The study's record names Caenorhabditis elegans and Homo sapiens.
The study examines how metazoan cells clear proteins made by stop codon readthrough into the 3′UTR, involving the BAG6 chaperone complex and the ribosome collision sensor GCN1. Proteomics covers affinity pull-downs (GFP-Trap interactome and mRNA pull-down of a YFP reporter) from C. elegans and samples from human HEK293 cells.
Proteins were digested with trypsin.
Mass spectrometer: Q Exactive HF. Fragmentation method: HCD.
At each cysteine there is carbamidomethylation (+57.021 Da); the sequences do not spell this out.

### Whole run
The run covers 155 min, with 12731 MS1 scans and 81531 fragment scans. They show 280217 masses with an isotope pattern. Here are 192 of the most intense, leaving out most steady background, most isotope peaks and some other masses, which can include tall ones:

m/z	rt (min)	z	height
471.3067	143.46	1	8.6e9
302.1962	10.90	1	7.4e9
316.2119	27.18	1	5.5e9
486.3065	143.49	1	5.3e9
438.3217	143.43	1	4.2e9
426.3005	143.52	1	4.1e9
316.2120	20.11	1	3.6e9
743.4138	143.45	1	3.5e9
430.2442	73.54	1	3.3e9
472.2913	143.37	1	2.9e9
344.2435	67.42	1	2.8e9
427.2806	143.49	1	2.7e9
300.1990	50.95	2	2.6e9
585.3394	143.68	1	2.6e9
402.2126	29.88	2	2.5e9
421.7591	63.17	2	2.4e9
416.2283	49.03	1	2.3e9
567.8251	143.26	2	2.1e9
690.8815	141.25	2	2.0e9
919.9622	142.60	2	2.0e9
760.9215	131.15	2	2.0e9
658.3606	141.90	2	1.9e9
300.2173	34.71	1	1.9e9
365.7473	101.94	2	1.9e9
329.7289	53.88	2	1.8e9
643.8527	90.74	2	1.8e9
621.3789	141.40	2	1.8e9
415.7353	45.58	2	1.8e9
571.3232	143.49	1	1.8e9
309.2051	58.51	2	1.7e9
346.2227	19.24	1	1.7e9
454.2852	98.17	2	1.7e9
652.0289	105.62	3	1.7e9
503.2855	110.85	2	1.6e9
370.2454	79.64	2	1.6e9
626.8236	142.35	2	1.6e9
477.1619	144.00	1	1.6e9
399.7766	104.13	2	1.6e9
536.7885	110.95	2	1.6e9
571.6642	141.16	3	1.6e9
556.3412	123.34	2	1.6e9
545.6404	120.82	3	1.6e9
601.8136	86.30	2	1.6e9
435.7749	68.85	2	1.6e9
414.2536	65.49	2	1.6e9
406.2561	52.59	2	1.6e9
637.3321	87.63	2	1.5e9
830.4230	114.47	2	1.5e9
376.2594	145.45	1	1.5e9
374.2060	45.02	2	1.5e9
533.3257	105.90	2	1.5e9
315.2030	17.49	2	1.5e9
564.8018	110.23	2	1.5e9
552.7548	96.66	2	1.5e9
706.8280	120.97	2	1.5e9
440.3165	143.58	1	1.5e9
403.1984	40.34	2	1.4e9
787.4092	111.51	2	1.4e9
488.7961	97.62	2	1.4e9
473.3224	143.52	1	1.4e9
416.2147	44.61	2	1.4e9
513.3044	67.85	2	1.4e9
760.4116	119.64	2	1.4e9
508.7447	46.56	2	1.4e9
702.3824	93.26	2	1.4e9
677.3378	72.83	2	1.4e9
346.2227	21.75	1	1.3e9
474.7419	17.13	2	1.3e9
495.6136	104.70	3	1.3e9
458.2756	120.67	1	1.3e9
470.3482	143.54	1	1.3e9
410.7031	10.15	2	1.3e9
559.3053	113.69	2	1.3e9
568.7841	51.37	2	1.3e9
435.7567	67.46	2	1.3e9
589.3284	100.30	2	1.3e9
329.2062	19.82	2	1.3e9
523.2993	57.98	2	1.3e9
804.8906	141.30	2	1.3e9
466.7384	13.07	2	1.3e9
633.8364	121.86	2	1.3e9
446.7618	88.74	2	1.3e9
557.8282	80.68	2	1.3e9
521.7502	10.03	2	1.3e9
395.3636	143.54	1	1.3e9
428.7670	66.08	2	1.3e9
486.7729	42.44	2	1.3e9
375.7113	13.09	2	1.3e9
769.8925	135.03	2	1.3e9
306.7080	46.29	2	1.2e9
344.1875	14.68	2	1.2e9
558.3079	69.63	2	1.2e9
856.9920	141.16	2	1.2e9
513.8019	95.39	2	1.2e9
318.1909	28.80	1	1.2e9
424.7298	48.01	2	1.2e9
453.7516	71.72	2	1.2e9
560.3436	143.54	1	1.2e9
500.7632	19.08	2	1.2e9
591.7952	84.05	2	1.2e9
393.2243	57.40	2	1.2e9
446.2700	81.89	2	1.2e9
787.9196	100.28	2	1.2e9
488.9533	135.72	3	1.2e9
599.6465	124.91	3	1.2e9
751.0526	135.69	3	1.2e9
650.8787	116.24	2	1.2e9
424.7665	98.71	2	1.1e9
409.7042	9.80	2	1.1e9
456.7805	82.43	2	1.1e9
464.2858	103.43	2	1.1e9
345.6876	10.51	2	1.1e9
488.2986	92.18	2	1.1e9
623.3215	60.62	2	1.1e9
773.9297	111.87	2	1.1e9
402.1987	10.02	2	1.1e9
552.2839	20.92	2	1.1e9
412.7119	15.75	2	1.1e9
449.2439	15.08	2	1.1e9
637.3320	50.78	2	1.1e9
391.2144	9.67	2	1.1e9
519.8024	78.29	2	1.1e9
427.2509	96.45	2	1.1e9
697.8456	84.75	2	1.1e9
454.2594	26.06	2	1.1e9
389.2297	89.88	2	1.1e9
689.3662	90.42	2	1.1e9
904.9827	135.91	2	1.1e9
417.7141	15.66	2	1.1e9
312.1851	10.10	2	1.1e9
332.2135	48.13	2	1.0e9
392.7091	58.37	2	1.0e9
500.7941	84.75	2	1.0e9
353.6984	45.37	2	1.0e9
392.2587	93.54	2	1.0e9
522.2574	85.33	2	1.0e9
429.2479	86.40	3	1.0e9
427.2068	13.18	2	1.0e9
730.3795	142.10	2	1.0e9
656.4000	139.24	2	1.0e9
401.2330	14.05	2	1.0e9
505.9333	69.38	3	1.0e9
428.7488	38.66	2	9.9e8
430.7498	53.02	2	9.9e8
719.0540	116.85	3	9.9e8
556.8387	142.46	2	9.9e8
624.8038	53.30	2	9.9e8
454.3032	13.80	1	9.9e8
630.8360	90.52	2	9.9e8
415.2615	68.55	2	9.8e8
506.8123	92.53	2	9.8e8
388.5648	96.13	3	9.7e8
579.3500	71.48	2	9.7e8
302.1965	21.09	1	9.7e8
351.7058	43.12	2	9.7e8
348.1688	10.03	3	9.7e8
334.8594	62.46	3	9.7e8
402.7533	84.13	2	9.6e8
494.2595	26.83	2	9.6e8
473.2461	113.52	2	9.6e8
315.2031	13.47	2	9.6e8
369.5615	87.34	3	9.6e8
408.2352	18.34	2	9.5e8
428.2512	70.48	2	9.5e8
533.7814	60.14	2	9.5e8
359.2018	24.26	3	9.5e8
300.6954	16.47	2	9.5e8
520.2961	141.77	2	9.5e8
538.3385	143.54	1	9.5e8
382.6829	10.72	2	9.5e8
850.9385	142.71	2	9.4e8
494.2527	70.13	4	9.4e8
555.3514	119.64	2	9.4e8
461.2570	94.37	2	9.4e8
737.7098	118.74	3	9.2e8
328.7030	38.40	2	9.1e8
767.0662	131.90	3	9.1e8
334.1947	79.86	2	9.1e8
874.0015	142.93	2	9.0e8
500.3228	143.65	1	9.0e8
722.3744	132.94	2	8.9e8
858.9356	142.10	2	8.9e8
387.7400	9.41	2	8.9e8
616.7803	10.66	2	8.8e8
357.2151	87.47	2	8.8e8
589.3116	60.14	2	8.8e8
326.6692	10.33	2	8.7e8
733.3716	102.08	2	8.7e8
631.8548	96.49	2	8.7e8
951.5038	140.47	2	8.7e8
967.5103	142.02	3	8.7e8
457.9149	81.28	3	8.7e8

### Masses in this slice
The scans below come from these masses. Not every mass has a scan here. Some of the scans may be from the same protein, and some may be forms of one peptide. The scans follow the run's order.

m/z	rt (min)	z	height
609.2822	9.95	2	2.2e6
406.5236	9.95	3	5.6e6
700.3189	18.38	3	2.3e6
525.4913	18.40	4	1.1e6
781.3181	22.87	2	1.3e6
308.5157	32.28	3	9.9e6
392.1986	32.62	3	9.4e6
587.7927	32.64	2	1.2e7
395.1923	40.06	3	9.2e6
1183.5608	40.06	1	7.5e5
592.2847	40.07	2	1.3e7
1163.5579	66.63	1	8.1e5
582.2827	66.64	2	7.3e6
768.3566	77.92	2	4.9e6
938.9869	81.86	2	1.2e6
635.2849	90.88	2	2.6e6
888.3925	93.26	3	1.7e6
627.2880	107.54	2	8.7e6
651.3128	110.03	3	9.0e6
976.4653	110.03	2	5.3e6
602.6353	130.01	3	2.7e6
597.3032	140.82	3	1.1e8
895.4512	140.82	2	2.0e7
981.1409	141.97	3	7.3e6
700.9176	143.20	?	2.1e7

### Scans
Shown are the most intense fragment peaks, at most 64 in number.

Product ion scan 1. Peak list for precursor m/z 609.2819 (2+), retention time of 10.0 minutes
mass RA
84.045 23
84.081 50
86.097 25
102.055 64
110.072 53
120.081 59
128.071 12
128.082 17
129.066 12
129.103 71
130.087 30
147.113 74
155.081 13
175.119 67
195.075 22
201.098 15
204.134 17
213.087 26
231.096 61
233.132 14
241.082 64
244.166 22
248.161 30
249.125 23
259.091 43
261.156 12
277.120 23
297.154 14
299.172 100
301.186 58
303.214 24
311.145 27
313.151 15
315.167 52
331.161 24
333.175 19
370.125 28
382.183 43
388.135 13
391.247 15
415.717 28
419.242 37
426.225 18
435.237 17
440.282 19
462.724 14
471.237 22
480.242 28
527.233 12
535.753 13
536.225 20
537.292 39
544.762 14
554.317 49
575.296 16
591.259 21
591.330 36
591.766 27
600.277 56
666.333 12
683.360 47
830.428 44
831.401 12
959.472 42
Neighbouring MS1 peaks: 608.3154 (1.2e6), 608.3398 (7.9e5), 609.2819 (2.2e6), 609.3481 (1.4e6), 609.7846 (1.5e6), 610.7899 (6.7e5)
Candidate: EEEFENHRK
Match confidence: 0.99
Source protein: Myosin-2 (myo-2, P12845)
Fragment assignments: {"immonium E-H2O": 84.045, "immonium K-NH3": 84.081, "a1": 102.055, "immonium H": 110.072, "immonium F": 120.081, "y1-H2O": 129.103, "y1-NH3": 130.087, "y1": 147.113, "a2": 231.096, "b2-H2O": 241.082, "internal EF-CO": 249.125, "b2": 259.091, "internal EF": 277.120, "y2": 303.214, "y5-H2O++": 333.175, "b3-H2O": 370.125, "b3": 388.135, "y6++": 415.717, "y7-H2O++": 471.237, "y7++": 480.242, "y8-H2O++": 535.753, "b8++": 536.225, "y4-NH3": 537.292, "y8++": 544.762, "y4": 554.317, "prec-H2O++": 600.277, "y5-NH3": 666.333, "y5": 683.360, "y6": 830.428, "y7": 959.472}

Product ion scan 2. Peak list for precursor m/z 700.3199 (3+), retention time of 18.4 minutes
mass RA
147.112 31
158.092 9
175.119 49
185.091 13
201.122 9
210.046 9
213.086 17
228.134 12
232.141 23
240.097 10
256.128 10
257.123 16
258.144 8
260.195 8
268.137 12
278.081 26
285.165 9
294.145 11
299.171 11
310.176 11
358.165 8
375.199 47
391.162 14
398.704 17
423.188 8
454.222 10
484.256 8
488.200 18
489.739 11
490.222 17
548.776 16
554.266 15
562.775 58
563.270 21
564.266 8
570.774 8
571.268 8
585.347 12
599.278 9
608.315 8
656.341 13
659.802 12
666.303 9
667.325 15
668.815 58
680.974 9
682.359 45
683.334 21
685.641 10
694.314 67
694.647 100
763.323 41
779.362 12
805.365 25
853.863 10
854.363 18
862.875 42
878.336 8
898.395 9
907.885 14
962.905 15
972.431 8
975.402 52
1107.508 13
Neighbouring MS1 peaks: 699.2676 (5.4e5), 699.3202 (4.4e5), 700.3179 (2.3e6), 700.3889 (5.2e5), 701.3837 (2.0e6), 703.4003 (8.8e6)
Candidate: QRPREEQAEPDGTDDAER
Match confidence: 0.99
Source protein: Myosin-2 (myo-2, P12845)
Fragment assignments: {"y1-NH3": 158.092, "y1": 175.119, "internal PD-CO": 185.091, "internal PD": 213.086, "b2-NH3": 268.137, "b2": 285.165, "y3-NH3": 358.165, "y3": 375.199, "b6++": 398.704, "b7-NH3++": 454.222, "y9++": 488.200, "b8-NH3++": 489.739, "y4": 490.222, "b9-NH3++": 554.266, "b9++": 562.775, "b11-H2O++": 659.802, "b11++": 668.815, "prec-H2O+++": 694.314, "prec-NH3+++": 694.647, "y7": 763.323, "b14++": 805.365, "b15-H2O++": 853.863, "b15-NH3++": 854.363, "b15++": 862.875, "y8": 878.336, "b16++": 898.395, "y16++": 907.885, "b17++": 962.905, "y9": 975.402, "b9-NH3": 1107.508}

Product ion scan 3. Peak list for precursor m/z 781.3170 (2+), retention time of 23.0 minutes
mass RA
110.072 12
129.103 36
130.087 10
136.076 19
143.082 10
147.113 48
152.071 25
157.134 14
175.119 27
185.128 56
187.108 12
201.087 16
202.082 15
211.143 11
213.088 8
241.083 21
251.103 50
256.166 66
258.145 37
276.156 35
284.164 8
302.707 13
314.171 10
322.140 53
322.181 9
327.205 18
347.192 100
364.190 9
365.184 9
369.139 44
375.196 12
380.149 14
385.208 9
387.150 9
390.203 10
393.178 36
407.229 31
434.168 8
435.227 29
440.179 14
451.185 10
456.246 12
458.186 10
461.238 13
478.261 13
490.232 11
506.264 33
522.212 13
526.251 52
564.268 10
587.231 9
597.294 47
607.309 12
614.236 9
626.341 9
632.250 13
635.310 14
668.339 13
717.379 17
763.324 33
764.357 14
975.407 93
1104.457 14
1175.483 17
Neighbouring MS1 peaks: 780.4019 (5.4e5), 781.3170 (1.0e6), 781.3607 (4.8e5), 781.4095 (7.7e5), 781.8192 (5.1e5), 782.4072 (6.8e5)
Relative to scan 2, this peptide measures about 537.32 Da lighter. The peaks in common include scan 2's y1, y3, y4, y7 and y9.
Candidate: EEQAEPDGTDDAER
Match confidence: 0.99
Source protein: Myosin-2 (myo-2, P12845)
Fragment assignments: {"y1": 175.119, "b2-H2O": 241.083, "b3-H2O": 369.139, "y3": 375.196, "b3": 387.150, "b4-H2O": 440.179, "b4": 458.186, "y4": 490.232, "b5": 587.231, "y7": 763.324, "y9": 975.407, "y10": 1104.457, "y11": 1175.483}

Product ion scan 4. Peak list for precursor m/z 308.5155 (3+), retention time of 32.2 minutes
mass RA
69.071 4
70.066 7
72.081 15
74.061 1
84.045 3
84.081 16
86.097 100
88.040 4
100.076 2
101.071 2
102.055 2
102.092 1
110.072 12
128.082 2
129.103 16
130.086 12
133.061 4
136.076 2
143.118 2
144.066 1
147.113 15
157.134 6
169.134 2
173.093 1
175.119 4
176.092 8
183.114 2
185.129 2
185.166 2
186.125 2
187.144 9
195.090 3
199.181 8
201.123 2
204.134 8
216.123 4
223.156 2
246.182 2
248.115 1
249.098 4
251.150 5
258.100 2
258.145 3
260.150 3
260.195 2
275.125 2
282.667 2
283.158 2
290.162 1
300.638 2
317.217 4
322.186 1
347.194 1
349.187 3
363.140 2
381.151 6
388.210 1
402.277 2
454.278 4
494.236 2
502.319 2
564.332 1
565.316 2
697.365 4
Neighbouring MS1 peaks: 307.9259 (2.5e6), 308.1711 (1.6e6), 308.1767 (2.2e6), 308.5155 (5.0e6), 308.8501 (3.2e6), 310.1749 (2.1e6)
Candidate: LIDQHLGK
Match confidence: 0.50
Other candidates: LLDQHLGK, 0.50
Source protein: Myosin-2 (myo-2, P12845) (or a close relative)
Fragment assignments (best match): {"y1++": 74.061, "immonium Q-NH3": 84.045, "immonium K-NH3": 84.081, "immonium L/I": 86.097, "immonium D": 88.040, "immonium Q": 101.071, "immonium H": 110.072, "y1-H2O": 129.103, "y1-NH3": 130.086, "y1": 147.113, "y2-H2O": 186.125, "a2": 199.181, "y2": 204.134, "internal HL-CO": 223.156, "internal HL": 251.150, "y5-NH3++": 283.158, "y3": 317.217, "y6++": 349.187, "internal DQH": 381.151, "y4": 454.278, "internal IDQH": 494.236, "y5-NH3": 565.316, "y6": 697.365}

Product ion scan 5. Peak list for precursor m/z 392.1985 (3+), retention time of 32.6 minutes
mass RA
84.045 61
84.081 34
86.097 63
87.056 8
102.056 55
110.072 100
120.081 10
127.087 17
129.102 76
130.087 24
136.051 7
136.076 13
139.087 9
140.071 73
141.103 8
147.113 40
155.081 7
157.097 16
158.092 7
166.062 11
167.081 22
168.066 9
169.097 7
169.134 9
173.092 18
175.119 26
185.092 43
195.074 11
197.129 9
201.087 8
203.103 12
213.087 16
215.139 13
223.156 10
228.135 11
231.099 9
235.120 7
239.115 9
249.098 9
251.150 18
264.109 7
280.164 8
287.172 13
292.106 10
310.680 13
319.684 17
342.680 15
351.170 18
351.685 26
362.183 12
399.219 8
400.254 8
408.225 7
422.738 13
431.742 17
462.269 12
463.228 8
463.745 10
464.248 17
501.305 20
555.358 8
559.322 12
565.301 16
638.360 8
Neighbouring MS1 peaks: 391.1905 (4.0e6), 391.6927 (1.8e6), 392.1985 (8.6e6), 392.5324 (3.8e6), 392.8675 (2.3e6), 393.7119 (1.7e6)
Candidate: ETELHTLGM[Oxidation]K
Match confidence: 0.99
Source protein: Myosin-2 (myo-2, P12845)
Fragment assignments: {"immonium E-H2O": 84.045, "immonium K-NH3": 84.081, "immonium L/I": 86.097, "a1": 102.056, "immonium H": 110.072, "y1-H2O": 129.102, "y1-NH3": 130.087, "y1": 147.113, "a2": 203.103, "b2-H2O": 213.087, "b2": 231.099, "y3-CH4SO": 287.172, "y6-CH4SO++": 319.684, "y6-H2O++": 342.680, "y3": 351.170, "y6++": 351.685, "y7-H2O++": 399.219, "y4-CH4SO": 400.254, "y7++": 408.225, "y8-H2O++": 463.745, "y4": 464.248, "y5-CH4SO": 501.305, "y5": 565.301, "y6-CH4SO": 638.360}

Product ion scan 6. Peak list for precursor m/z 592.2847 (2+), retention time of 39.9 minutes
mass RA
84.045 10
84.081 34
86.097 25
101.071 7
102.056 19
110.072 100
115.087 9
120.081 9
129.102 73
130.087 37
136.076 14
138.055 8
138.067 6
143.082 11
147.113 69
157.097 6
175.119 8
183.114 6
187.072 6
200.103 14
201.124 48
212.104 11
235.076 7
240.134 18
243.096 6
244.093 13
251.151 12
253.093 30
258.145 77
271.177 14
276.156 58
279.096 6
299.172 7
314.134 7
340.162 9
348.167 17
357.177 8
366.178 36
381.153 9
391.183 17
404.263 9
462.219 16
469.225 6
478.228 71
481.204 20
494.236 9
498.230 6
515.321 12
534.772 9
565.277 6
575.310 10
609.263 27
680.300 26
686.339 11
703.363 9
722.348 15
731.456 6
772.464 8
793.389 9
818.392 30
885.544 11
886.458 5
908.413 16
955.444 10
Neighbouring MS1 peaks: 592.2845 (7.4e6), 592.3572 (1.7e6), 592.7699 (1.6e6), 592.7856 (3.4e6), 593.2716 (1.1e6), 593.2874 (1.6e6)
Candidate: DLHDQLADEK
Match confidence: 0.99
Source protein: Myosin-2 (myo-2, P12845)
Fragment assignments: {"immonium E-H2O": 84.045, "immonium K-NH3": 84.081, "immonium L/I": 86.097, "immonium Q": 101.071, "immonium E": 102.056, "immonium H": 110.072, "y1-H2O": 129.102, "y1-NH3": 130.087, "y1": 147.113, "internal AD": 187.072, "a2": 201.124, "internal DQ": 244.093, "internal LH": 251.151, "internal HD": 253.093, "y2-H2O": 258.145, "y2": 276.156, "b3-H2O": 348.167, "internal DQL": 357.177, "b3": 366.178, "internal HDQ": 381.153, "y3": 391.183, "y4": 462.219, "y8-H2O++": 469.225, "y8++": 478.228, "b4": 481.204, "internal LHDQ": 494.236, "y9++": 534.772, "y5": 575.310, "b5": 609.263, "y6-NH3": 686.339, "y6": 703.363, "b6": 722.348, "b7": 793.389, "y7": 818.392, "b8": 908.413, "y8": 955.444}

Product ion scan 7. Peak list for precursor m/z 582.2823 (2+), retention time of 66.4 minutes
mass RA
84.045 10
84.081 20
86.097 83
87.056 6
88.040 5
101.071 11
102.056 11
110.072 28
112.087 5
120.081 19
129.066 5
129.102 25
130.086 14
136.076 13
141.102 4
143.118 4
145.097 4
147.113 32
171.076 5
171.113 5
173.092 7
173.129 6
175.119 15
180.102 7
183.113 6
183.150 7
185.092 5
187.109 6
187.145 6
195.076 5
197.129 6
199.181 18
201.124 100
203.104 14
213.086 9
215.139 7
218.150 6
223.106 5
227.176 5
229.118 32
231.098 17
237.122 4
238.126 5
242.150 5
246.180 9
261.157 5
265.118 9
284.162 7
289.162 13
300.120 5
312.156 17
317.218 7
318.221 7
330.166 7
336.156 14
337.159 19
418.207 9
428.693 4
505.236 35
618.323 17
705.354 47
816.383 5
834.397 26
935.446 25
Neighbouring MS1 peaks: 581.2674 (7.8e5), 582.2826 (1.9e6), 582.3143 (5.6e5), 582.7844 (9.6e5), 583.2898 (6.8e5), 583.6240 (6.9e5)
Candidate: DLTESLSEGGR
Match confidence: 0.99
Source protein: Myosin-2 (myo-2, P12845)
Fragment assignments: {"immonium E-H2O": 84.045, "immonium L/I": 86.097, "a1": 88.040, "immonium E": 102.056, "immonium R-NH3": 112.087, "y1": 175.119, "internal LT-CO": 187.145, "internal LT-H2O": 197.129, "a2": 201.124, "internal TE-CO": 203.104, "internal TE-H2O": 213.086, "internal LT": 215.139, "b2": 229.118, "internal TE": 231.098, "y3": 289.162, "b3-H2O": 312.156, "b3": 330.166, "y4": 418.207, "y5": 505.236, "y6": 618.323, "y7": 705.354, "y8-H2O": 816.383, "y8": 834.397, "y9": 935.446}

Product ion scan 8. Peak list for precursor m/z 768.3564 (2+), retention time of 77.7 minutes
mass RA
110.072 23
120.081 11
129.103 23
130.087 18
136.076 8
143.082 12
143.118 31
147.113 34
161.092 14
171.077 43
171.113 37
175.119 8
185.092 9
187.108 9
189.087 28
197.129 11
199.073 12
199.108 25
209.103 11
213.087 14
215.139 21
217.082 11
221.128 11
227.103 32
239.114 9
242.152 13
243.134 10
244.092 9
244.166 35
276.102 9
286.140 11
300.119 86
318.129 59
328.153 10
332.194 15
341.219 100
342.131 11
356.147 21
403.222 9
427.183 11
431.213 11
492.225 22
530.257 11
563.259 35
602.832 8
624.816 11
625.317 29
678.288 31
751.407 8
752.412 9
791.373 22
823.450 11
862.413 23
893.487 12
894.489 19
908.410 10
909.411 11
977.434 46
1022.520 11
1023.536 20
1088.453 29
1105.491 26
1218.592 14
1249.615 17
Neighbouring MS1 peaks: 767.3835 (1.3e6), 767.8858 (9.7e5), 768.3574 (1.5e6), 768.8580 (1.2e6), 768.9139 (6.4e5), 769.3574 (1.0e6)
Candidate: TSEIQDALDACNAK
Match confidence: 0.99
Source protein: Myosin-2 (myo-2, P12845)
Fragment assignments: {"y1-H2O": 129.103, "y1-NH3": 130.087, "y1": 147.113, "a2": 161.092, "b2-H2O": 171.077, "b2": 189.087, "internal SE-H2O": 199.073, "internal EI-CO": 215.139, "internal SE": 217.082, "internal IQ": 242.152, "internal EI": 243.134, "internal QD": 244.092, "b3-H2O": 300.119, "b3": 318.129, "y3": 332.194, "a4": 403.222, "b4": 431.213, "y4": 492.225, "y5": 563.259, "y6": 678.288, "y7": 791.373, "y8": 862.413, "y9": 977.434, "y10-NH3": 1088.453, "y10": 1105.491, "y11": 1218.592}
Likely interfering peptide: GLDPEEAASSVHPPK (2+), giving b2 171.113, y2 244.166, b3 286.140, y3 341.219, y7 751.407, y9 893.487

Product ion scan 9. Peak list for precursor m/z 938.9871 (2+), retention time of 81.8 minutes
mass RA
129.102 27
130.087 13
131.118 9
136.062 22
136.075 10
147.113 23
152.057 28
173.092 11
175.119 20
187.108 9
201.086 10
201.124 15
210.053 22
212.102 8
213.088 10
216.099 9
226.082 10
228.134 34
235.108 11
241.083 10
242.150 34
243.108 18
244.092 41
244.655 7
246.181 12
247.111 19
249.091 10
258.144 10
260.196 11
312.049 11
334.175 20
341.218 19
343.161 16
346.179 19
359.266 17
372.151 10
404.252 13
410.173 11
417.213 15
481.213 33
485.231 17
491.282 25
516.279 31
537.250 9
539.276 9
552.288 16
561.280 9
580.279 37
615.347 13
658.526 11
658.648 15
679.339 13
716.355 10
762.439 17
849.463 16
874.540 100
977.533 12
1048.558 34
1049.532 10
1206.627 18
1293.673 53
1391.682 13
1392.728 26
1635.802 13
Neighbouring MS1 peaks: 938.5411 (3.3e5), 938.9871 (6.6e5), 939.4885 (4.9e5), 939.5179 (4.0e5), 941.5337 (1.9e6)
Candidate: LQNEVSSAAQSTGISSAVK
Match confidence: 0.99
Source protein: U4/U6 small nuclear ribonucleoprotein Prp3 (prp-3, Q21486)
Fragment assignments: {"y1-H2O": 129.102, "y1-NH3": 130.087, "y1": 147.113, "b2": 242.150, "y2": 246.181, "internal GIS": 258.144, "internal NEV": 343.161, "internal QNE": 372.151, "y4": 404.252, "b4": 485.231, "y5": 491.282, "y11-NH3++": 516.279, "y8": 762.439, "y9": 849.463, "y10": 977.533, "y11": 1048.558, "y13": 1206.627, "y14": 1293.673, "y15": 1392.728, "y17": 1635.802}

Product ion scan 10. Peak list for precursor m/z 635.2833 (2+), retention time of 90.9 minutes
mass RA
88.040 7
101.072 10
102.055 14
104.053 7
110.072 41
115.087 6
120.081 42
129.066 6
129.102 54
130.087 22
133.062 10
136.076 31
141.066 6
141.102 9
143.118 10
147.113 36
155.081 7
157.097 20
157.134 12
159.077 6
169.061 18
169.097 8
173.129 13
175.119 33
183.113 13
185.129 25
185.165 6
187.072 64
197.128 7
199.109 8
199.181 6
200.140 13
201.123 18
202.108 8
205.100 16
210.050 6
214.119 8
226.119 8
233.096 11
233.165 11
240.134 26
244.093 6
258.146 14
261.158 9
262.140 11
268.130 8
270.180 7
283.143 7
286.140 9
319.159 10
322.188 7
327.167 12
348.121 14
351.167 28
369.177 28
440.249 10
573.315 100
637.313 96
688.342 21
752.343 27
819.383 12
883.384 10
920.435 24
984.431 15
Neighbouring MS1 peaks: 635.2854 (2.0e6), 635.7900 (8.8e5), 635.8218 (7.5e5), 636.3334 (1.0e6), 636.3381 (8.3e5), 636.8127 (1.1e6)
Candidate: EGVTMDPAM[Oxidation]FR
Match confidence: 0.99
Source protein: NADH dehydrogenase [ubiquinone] 1 beta subcomplex subunit 4 (nuo-6, Q23098)
Fragment assignments: {"immonium D": 88.040, "a1": 102.055, "immonium M": 104.053, "immonium F": 120.081, "a2": 159.077, "b2-H2O": 169.061, "y1": 175.119, "b2": 187.072, "a3": 258.146, "b3-H2O": 268.130, "b3": 286.140, "y5++": 319.159, "y2": 322.188, "internal TMD": 348.121, "b4-H2O": 369.177, "y5-CH4SO": 573.315, "y5": 637.313, "y6-CH4SO": 688.342, "y6": 752.343, "y7-CH4SO": 819.383, "y7": 883.384, "y8-CH4SO": 920.435, "y8": 984.431}

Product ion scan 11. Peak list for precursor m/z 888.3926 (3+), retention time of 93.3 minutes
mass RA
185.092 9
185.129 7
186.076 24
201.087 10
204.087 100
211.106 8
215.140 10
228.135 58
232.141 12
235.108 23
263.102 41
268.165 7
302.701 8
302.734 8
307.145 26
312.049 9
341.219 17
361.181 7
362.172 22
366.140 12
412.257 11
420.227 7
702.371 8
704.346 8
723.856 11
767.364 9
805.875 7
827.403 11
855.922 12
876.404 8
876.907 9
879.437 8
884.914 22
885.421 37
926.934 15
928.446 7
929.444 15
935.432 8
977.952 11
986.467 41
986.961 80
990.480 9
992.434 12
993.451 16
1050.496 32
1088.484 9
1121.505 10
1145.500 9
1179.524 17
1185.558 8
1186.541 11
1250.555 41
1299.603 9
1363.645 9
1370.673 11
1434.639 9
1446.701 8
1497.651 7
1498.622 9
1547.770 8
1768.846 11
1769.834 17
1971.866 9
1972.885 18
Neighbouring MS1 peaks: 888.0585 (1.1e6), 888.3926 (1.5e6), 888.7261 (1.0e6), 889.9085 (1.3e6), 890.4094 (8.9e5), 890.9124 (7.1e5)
Candidate: DFVLNTHYN[Glycan:HexNAc2Hex3]GTSLCK with an M+2 precursor
Match confidence: 0.90
Source protein: Ground-like domain-containing protein (grd-3, Q9TYW7)
Fragment assignments: {"ox HexNAc-H2O": 186.076, "ox HexNAc": 204.087, "a2": 235.108, "b2": 263.102, "y2": 307.145, "b3": 362.172, "ox HexHexNAc": 366.140, "y3": 420.227, "y12++": 704.346, "b7": 827.403, "Y0++": 884.914, "Y0++ isotope": 885.421, "Y1++": 986.467, "Y1++ isotope": 986.961, "b8": 990.480, "Y0": 1768.846}

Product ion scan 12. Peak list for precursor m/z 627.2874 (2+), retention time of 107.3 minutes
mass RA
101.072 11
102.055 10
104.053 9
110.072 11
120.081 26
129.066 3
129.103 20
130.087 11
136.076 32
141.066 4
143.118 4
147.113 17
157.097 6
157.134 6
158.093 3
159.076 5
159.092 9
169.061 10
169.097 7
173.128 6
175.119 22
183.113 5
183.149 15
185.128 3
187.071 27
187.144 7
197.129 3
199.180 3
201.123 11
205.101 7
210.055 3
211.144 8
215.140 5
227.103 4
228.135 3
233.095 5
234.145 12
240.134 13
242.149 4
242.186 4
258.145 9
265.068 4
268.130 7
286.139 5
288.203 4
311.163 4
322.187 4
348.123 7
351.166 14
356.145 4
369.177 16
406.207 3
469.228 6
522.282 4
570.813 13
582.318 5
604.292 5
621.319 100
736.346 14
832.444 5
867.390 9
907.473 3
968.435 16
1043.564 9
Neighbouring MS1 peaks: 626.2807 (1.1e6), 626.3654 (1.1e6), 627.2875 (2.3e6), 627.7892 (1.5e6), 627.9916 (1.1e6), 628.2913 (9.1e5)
Against scan 10, the neutral mass is about 15.99 Da lighter. Recurring here: that scan's b2, b3, y1 and y2. Shifted by that mass, divided by the ion's charge: scan 10's y5 to 621.319, y5++ to 311.163, y6 to 736.346, y7 to 867.390, y8 to 968.435.
Candidate: EGVTMDPAMFR
Match confidence: 0.99
Source protein: NADH dehydrogenase [ubiquinone] 1 beta subcomplex subunit 4 (nuo-6, Q23098)
Fragment assignments: {"a1": 102.055, "immonium M": 104.053, "immonium F": 120.081, "internal GV-CO": 129.103, "internal GV": 157.097, "y1-NH3": 158.093, "a2": 159.076, "b2-H2O": 169.061, "internal PA": 169.097, "internal VT-CO": 173.128, "y1": 175.119, "internal VT-H2O": 183.113, "b2": 187.071, "internal VT": 201.123, "internal TM-CO": 205.101, "internal TM": 233.095, "a3": 258.145, "b3-H2O": 268.130, "b3": 286.139, "y5++": 311.163, "y2": 322.187, "internal TMD": 348.123, "b4-H2O": 369.177, "y5-NH3": 604.292, "y5": 621.319, "y6": 736.346, "y7": 867.390, "y8": 968.435}

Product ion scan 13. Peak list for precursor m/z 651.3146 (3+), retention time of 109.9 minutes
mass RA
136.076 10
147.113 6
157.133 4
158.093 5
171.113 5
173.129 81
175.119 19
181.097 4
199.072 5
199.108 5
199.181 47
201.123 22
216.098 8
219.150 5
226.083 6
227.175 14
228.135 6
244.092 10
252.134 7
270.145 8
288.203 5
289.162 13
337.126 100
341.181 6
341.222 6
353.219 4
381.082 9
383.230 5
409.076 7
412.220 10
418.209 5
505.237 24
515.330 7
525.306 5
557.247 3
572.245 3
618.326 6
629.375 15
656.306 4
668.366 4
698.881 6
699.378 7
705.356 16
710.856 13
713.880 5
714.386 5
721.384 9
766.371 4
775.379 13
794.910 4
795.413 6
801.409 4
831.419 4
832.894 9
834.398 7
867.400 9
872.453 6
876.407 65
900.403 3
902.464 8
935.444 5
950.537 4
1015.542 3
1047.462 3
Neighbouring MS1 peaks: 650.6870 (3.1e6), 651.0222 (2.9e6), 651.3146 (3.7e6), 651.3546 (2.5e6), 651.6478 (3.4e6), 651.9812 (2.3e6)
Against scan 7, this peptide measures about 788.37 Da heavier. Shared peaks include that scan's y1, y3, y4, y5, y6, y7, y8 and y9.
Candidate: SLSDETRDLTESLSEGGR
Match confidence: 0.99
Source protein: Myosin-2 (myo-2, P12845)
Fragment assignments: {"y1-NH3": 158.093, "a2": 173.129, "y1": 175.119, "b2": 201.123, "internal EGG-H2O": 226.083, "internal EGG": 244.092, "b3-H2O": 270.145, "y3": 289.162, "y4": 418.209, "y5": 505.237, "y6": 618.326, "y7": 705.356, "y13++": 710.856, "y14-H2O++": 766.371, "y14++": 775.379, "y15++": 832.894, "y8": 834.398, "y16-H2O++": 867.400, "y16++": 876.407, "y9": 935.444}

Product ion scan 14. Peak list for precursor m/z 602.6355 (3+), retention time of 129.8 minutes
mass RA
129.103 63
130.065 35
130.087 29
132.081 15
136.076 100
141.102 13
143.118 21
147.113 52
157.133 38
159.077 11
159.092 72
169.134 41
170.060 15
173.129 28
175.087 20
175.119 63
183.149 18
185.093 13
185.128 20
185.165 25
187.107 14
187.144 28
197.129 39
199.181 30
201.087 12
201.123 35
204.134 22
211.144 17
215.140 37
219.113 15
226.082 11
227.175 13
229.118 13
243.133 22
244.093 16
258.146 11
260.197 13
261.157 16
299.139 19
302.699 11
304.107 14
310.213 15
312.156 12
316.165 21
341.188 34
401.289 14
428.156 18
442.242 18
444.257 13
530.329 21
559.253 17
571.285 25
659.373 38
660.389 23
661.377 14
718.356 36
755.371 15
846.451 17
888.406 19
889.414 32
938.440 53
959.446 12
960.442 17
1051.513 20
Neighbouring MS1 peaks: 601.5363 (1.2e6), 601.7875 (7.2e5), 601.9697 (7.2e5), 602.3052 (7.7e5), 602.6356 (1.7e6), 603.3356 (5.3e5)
Candidate: LW[Oxidation]QDPVLGYFETHGK
Match confidence: 0.75
Source protein: NADH dehydrogenase [ubiquinone] 1 beta subcomplex subunit 4 (nuo-6, Q23098), if the peptide is right
Fragment assignments: {"y1-H2O": 129.103, "y1-NH3": 130.087, "immonium Y": 136.076, "y1": 147.113, "immonium W": 159.092, "y2-NH3": 187.107, "y2": 204.134, "internal PVL": 310.213, "internal DPV": 312.156, "b2": 316.165, "y4": 442.242, "b4": 559.253, "y5": 571.285, "y6": 718.356, "b6": 755.371, "y8": 938.440, "y9": 1051.513}

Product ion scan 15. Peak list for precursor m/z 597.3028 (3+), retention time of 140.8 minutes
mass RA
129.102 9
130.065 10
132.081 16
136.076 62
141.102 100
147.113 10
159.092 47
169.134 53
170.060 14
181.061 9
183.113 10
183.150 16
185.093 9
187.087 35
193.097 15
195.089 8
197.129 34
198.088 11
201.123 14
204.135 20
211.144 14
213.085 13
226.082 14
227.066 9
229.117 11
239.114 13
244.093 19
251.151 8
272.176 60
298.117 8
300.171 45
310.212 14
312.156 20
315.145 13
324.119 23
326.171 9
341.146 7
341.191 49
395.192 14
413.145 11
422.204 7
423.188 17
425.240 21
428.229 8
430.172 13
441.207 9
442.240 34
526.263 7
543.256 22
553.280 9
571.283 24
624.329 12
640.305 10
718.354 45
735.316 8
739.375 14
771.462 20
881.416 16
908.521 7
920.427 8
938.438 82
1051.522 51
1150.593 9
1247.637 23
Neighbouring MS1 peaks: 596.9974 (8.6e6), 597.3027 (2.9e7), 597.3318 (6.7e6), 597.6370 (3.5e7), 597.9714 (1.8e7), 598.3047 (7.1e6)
Candidate: LWQDPVLGYFETHGK
Match confidence: 0.99
Source protein: NADH dehydrogenase [ubiquinone] 1 beta subcomplex subunit 4 (nuo-6, Q23098)
Fragment assignments: {"y1-H2O": 129.102, "immonium Y": 136.076, "y1": 147.113, "immonium W": 159.092, "internal PV-CO": 169.134, "internal DP-CO": 185.093, "internal HG": 195.089, "internal PV": 197.129, "y2": 204.135, "internal DP": 213.085, "internal TH": 239.114, "internal QD": 244.093, "a2": 272.176, "b2": 300.171, "internal PVL": 310.212, "internal DPV": 312.156, "internal WQ": 315.145, "internal QDP": 341.146, "y3": 341.191, "internal DPVL": 425.240, "b3": 428.229, "internal WQD": 430.172, "y7++": 441.207, "y4": 442.240, "y9++": 526.263, "b4": 543.256, "y5": 571.283, "y11++": 624.329, "b5": 640.305, "y6": 718.354, "b6": 739.375, "y7": 881.416, "y8-H2O": 920.427, "y8": 938.438, "y9": 1051.522, "y10": 1150.593, "y11": 1247.637}

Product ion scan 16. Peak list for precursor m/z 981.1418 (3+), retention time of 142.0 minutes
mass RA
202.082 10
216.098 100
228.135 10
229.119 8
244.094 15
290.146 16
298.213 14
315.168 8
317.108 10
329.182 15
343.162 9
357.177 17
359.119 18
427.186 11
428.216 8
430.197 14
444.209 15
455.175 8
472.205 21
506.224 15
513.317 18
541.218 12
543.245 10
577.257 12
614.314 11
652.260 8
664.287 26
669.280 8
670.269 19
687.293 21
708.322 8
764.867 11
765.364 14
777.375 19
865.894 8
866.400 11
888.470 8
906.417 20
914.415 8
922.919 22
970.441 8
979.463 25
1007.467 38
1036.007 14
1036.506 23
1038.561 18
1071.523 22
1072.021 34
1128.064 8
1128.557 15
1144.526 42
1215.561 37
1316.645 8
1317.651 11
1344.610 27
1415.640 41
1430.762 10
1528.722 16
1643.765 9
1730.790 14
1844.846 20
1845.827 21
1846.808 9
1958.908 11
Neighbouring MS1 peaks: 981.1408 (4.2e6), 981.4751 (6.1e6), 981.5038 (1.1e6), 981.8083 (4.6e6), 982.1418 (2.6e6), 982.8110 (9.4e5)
Candidate: SQLDNEIALLNSDIAEAHTELSASEDR
Match confidence: 0.99
Source protein: Myosin-2 (myo-2, P12845)
Fragment assignments: {"internal NS": 202.082, "b2": 216.098, "internal LN": 228.135, "internal LD": 229.119, "internal NE": 244.094, "y2": 290.146, "internal IAL": 298.213, "internal LNS": 315.168, "internal NSD": 317.108, "b3": 329.182, "internal LDN": 343.162, "internal QLD": 357.177, "internal DNE": 359.119, "b4-NH3": 427.186, "internal NEIA": 428.216, "internal LNSD": 430.197, "b4": 444.209, "internal LDNE": 472.205, "y4": 506.224, "y5": 577.257, "y6": 664.287, "b6-H2O": 669.280, "b6-NH3": 670.269, "b6": 687.293, "y13++": 708.322, "y14++": 764.867, "y14++ isotope": 765.364, "y7": 777.375, "y16++": 865.894, "y16++ isotope": 866.400, "y8": 906.417, "y17-NH3++": 914.415, "y17++": 922.919, "y18++": 979.463, "y9": 1007.467, "y19++": 1036.007, "y19++ isotope": 1036.506, "y20++": 1071.523, "y20++ isotope": 1072.021, "y21++": 1128.064, "y21++ isotope": 1128.557, "y10": 1144.526, "y11": 1215.561, "y12": 1344.610, "y13": 1415.640, "y14": 1528.722, "y15": 1643.765, "y16": 1730.790, "y17": 1844.846}

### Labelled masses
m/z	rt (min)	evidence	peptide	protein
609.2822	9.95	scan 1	EEEFENHRK	myo-2
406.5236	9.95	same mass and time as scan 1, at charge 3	EEEFENHRK	myo-2
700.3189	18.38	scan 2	QRPREEQAEPDGTDDAER	myo-2
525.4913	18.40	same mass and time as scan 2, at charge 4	QRPREEQAEPDGTDDAER	myo-2
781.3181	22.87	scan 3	EEQAEPDGTDDAER	myo-2
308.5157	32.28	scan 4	LIDQHLGK (I or L uncertain)	myo-2 (or a close relative)
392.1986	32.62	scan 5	ETELHTLGM[Oxidation]K	myo-2
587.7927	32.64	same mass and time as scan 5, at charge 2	ETELHTLGM[Oxidation]K	myo-2
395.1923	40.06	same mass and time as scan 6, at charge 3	DLHDQLADEK	myo-2
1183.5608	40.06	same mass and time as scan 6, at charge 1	DLHDQLADEK	myo-2
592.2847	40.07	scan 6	DLHDQLADEK	myo-2
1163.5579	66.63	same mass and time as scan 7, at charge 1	DLTESLSEGGR	myo-2
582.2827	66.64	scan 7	DLTESLSEGGR	myo-2
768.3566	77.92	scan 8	TSEIQDALDACNAK	myo-2
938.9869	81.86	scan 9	LQNEVSSAAQSTGISSAVK	prp-3
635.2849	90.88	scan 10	EGVTMDPAM[Oxidation]FR	nuo-6
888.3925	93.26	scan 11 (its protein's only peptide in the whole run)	DFVLNTHYN[Glycan:HexNAc2Hex3]GTSLCK with an M+2 precursor	grd-3 (rests on one peptide)
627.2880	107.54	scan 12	EGVTMDPAMFR	nuo-6
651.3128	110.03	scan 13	SLSDETRDLTESLSEGGR	myo-2
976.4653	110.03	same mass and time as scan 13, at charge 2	SLSDETRDLTESLSEGGR	myo-2
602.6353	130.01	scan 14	LW[Oxidation]QDPVLGYFETHGK (uncertain)	nuo-6, if the peptide is right
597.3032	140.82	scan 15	LWQDPVLGYFETHGK	nuo-6
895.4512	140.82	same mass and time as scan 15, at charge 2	LWQDPVLGYFETHGK	nuo-6
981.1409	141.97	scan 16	SQLDNEIALLNSDIAEAHTELSASEDR	myo-2
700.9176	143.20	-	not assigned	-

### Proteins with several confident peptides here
- Scans 1, 2, 3, 4, 5, 6, 7, 8, 13 and 16: 10 peptides of Myosin-2 (myo-2, P12845). These scans cover residues 370-387, 557-564, 1100-1109, 1133-1142, 1413-1426, 1520-1537, 1596-1604 and 1744-1770 of its 1947 residues. 1 of the peptides could also come from a close relative.
- Scans 10, 12 and 15: 2 peptides of NADH dehydrogenase [ubiquinone] 1 beta subcomplex subunit 4 (nuo-6, Q23098). These scans cover residues 21-35 and 82-92 of its 172 residues. Scan 14 may belong here too.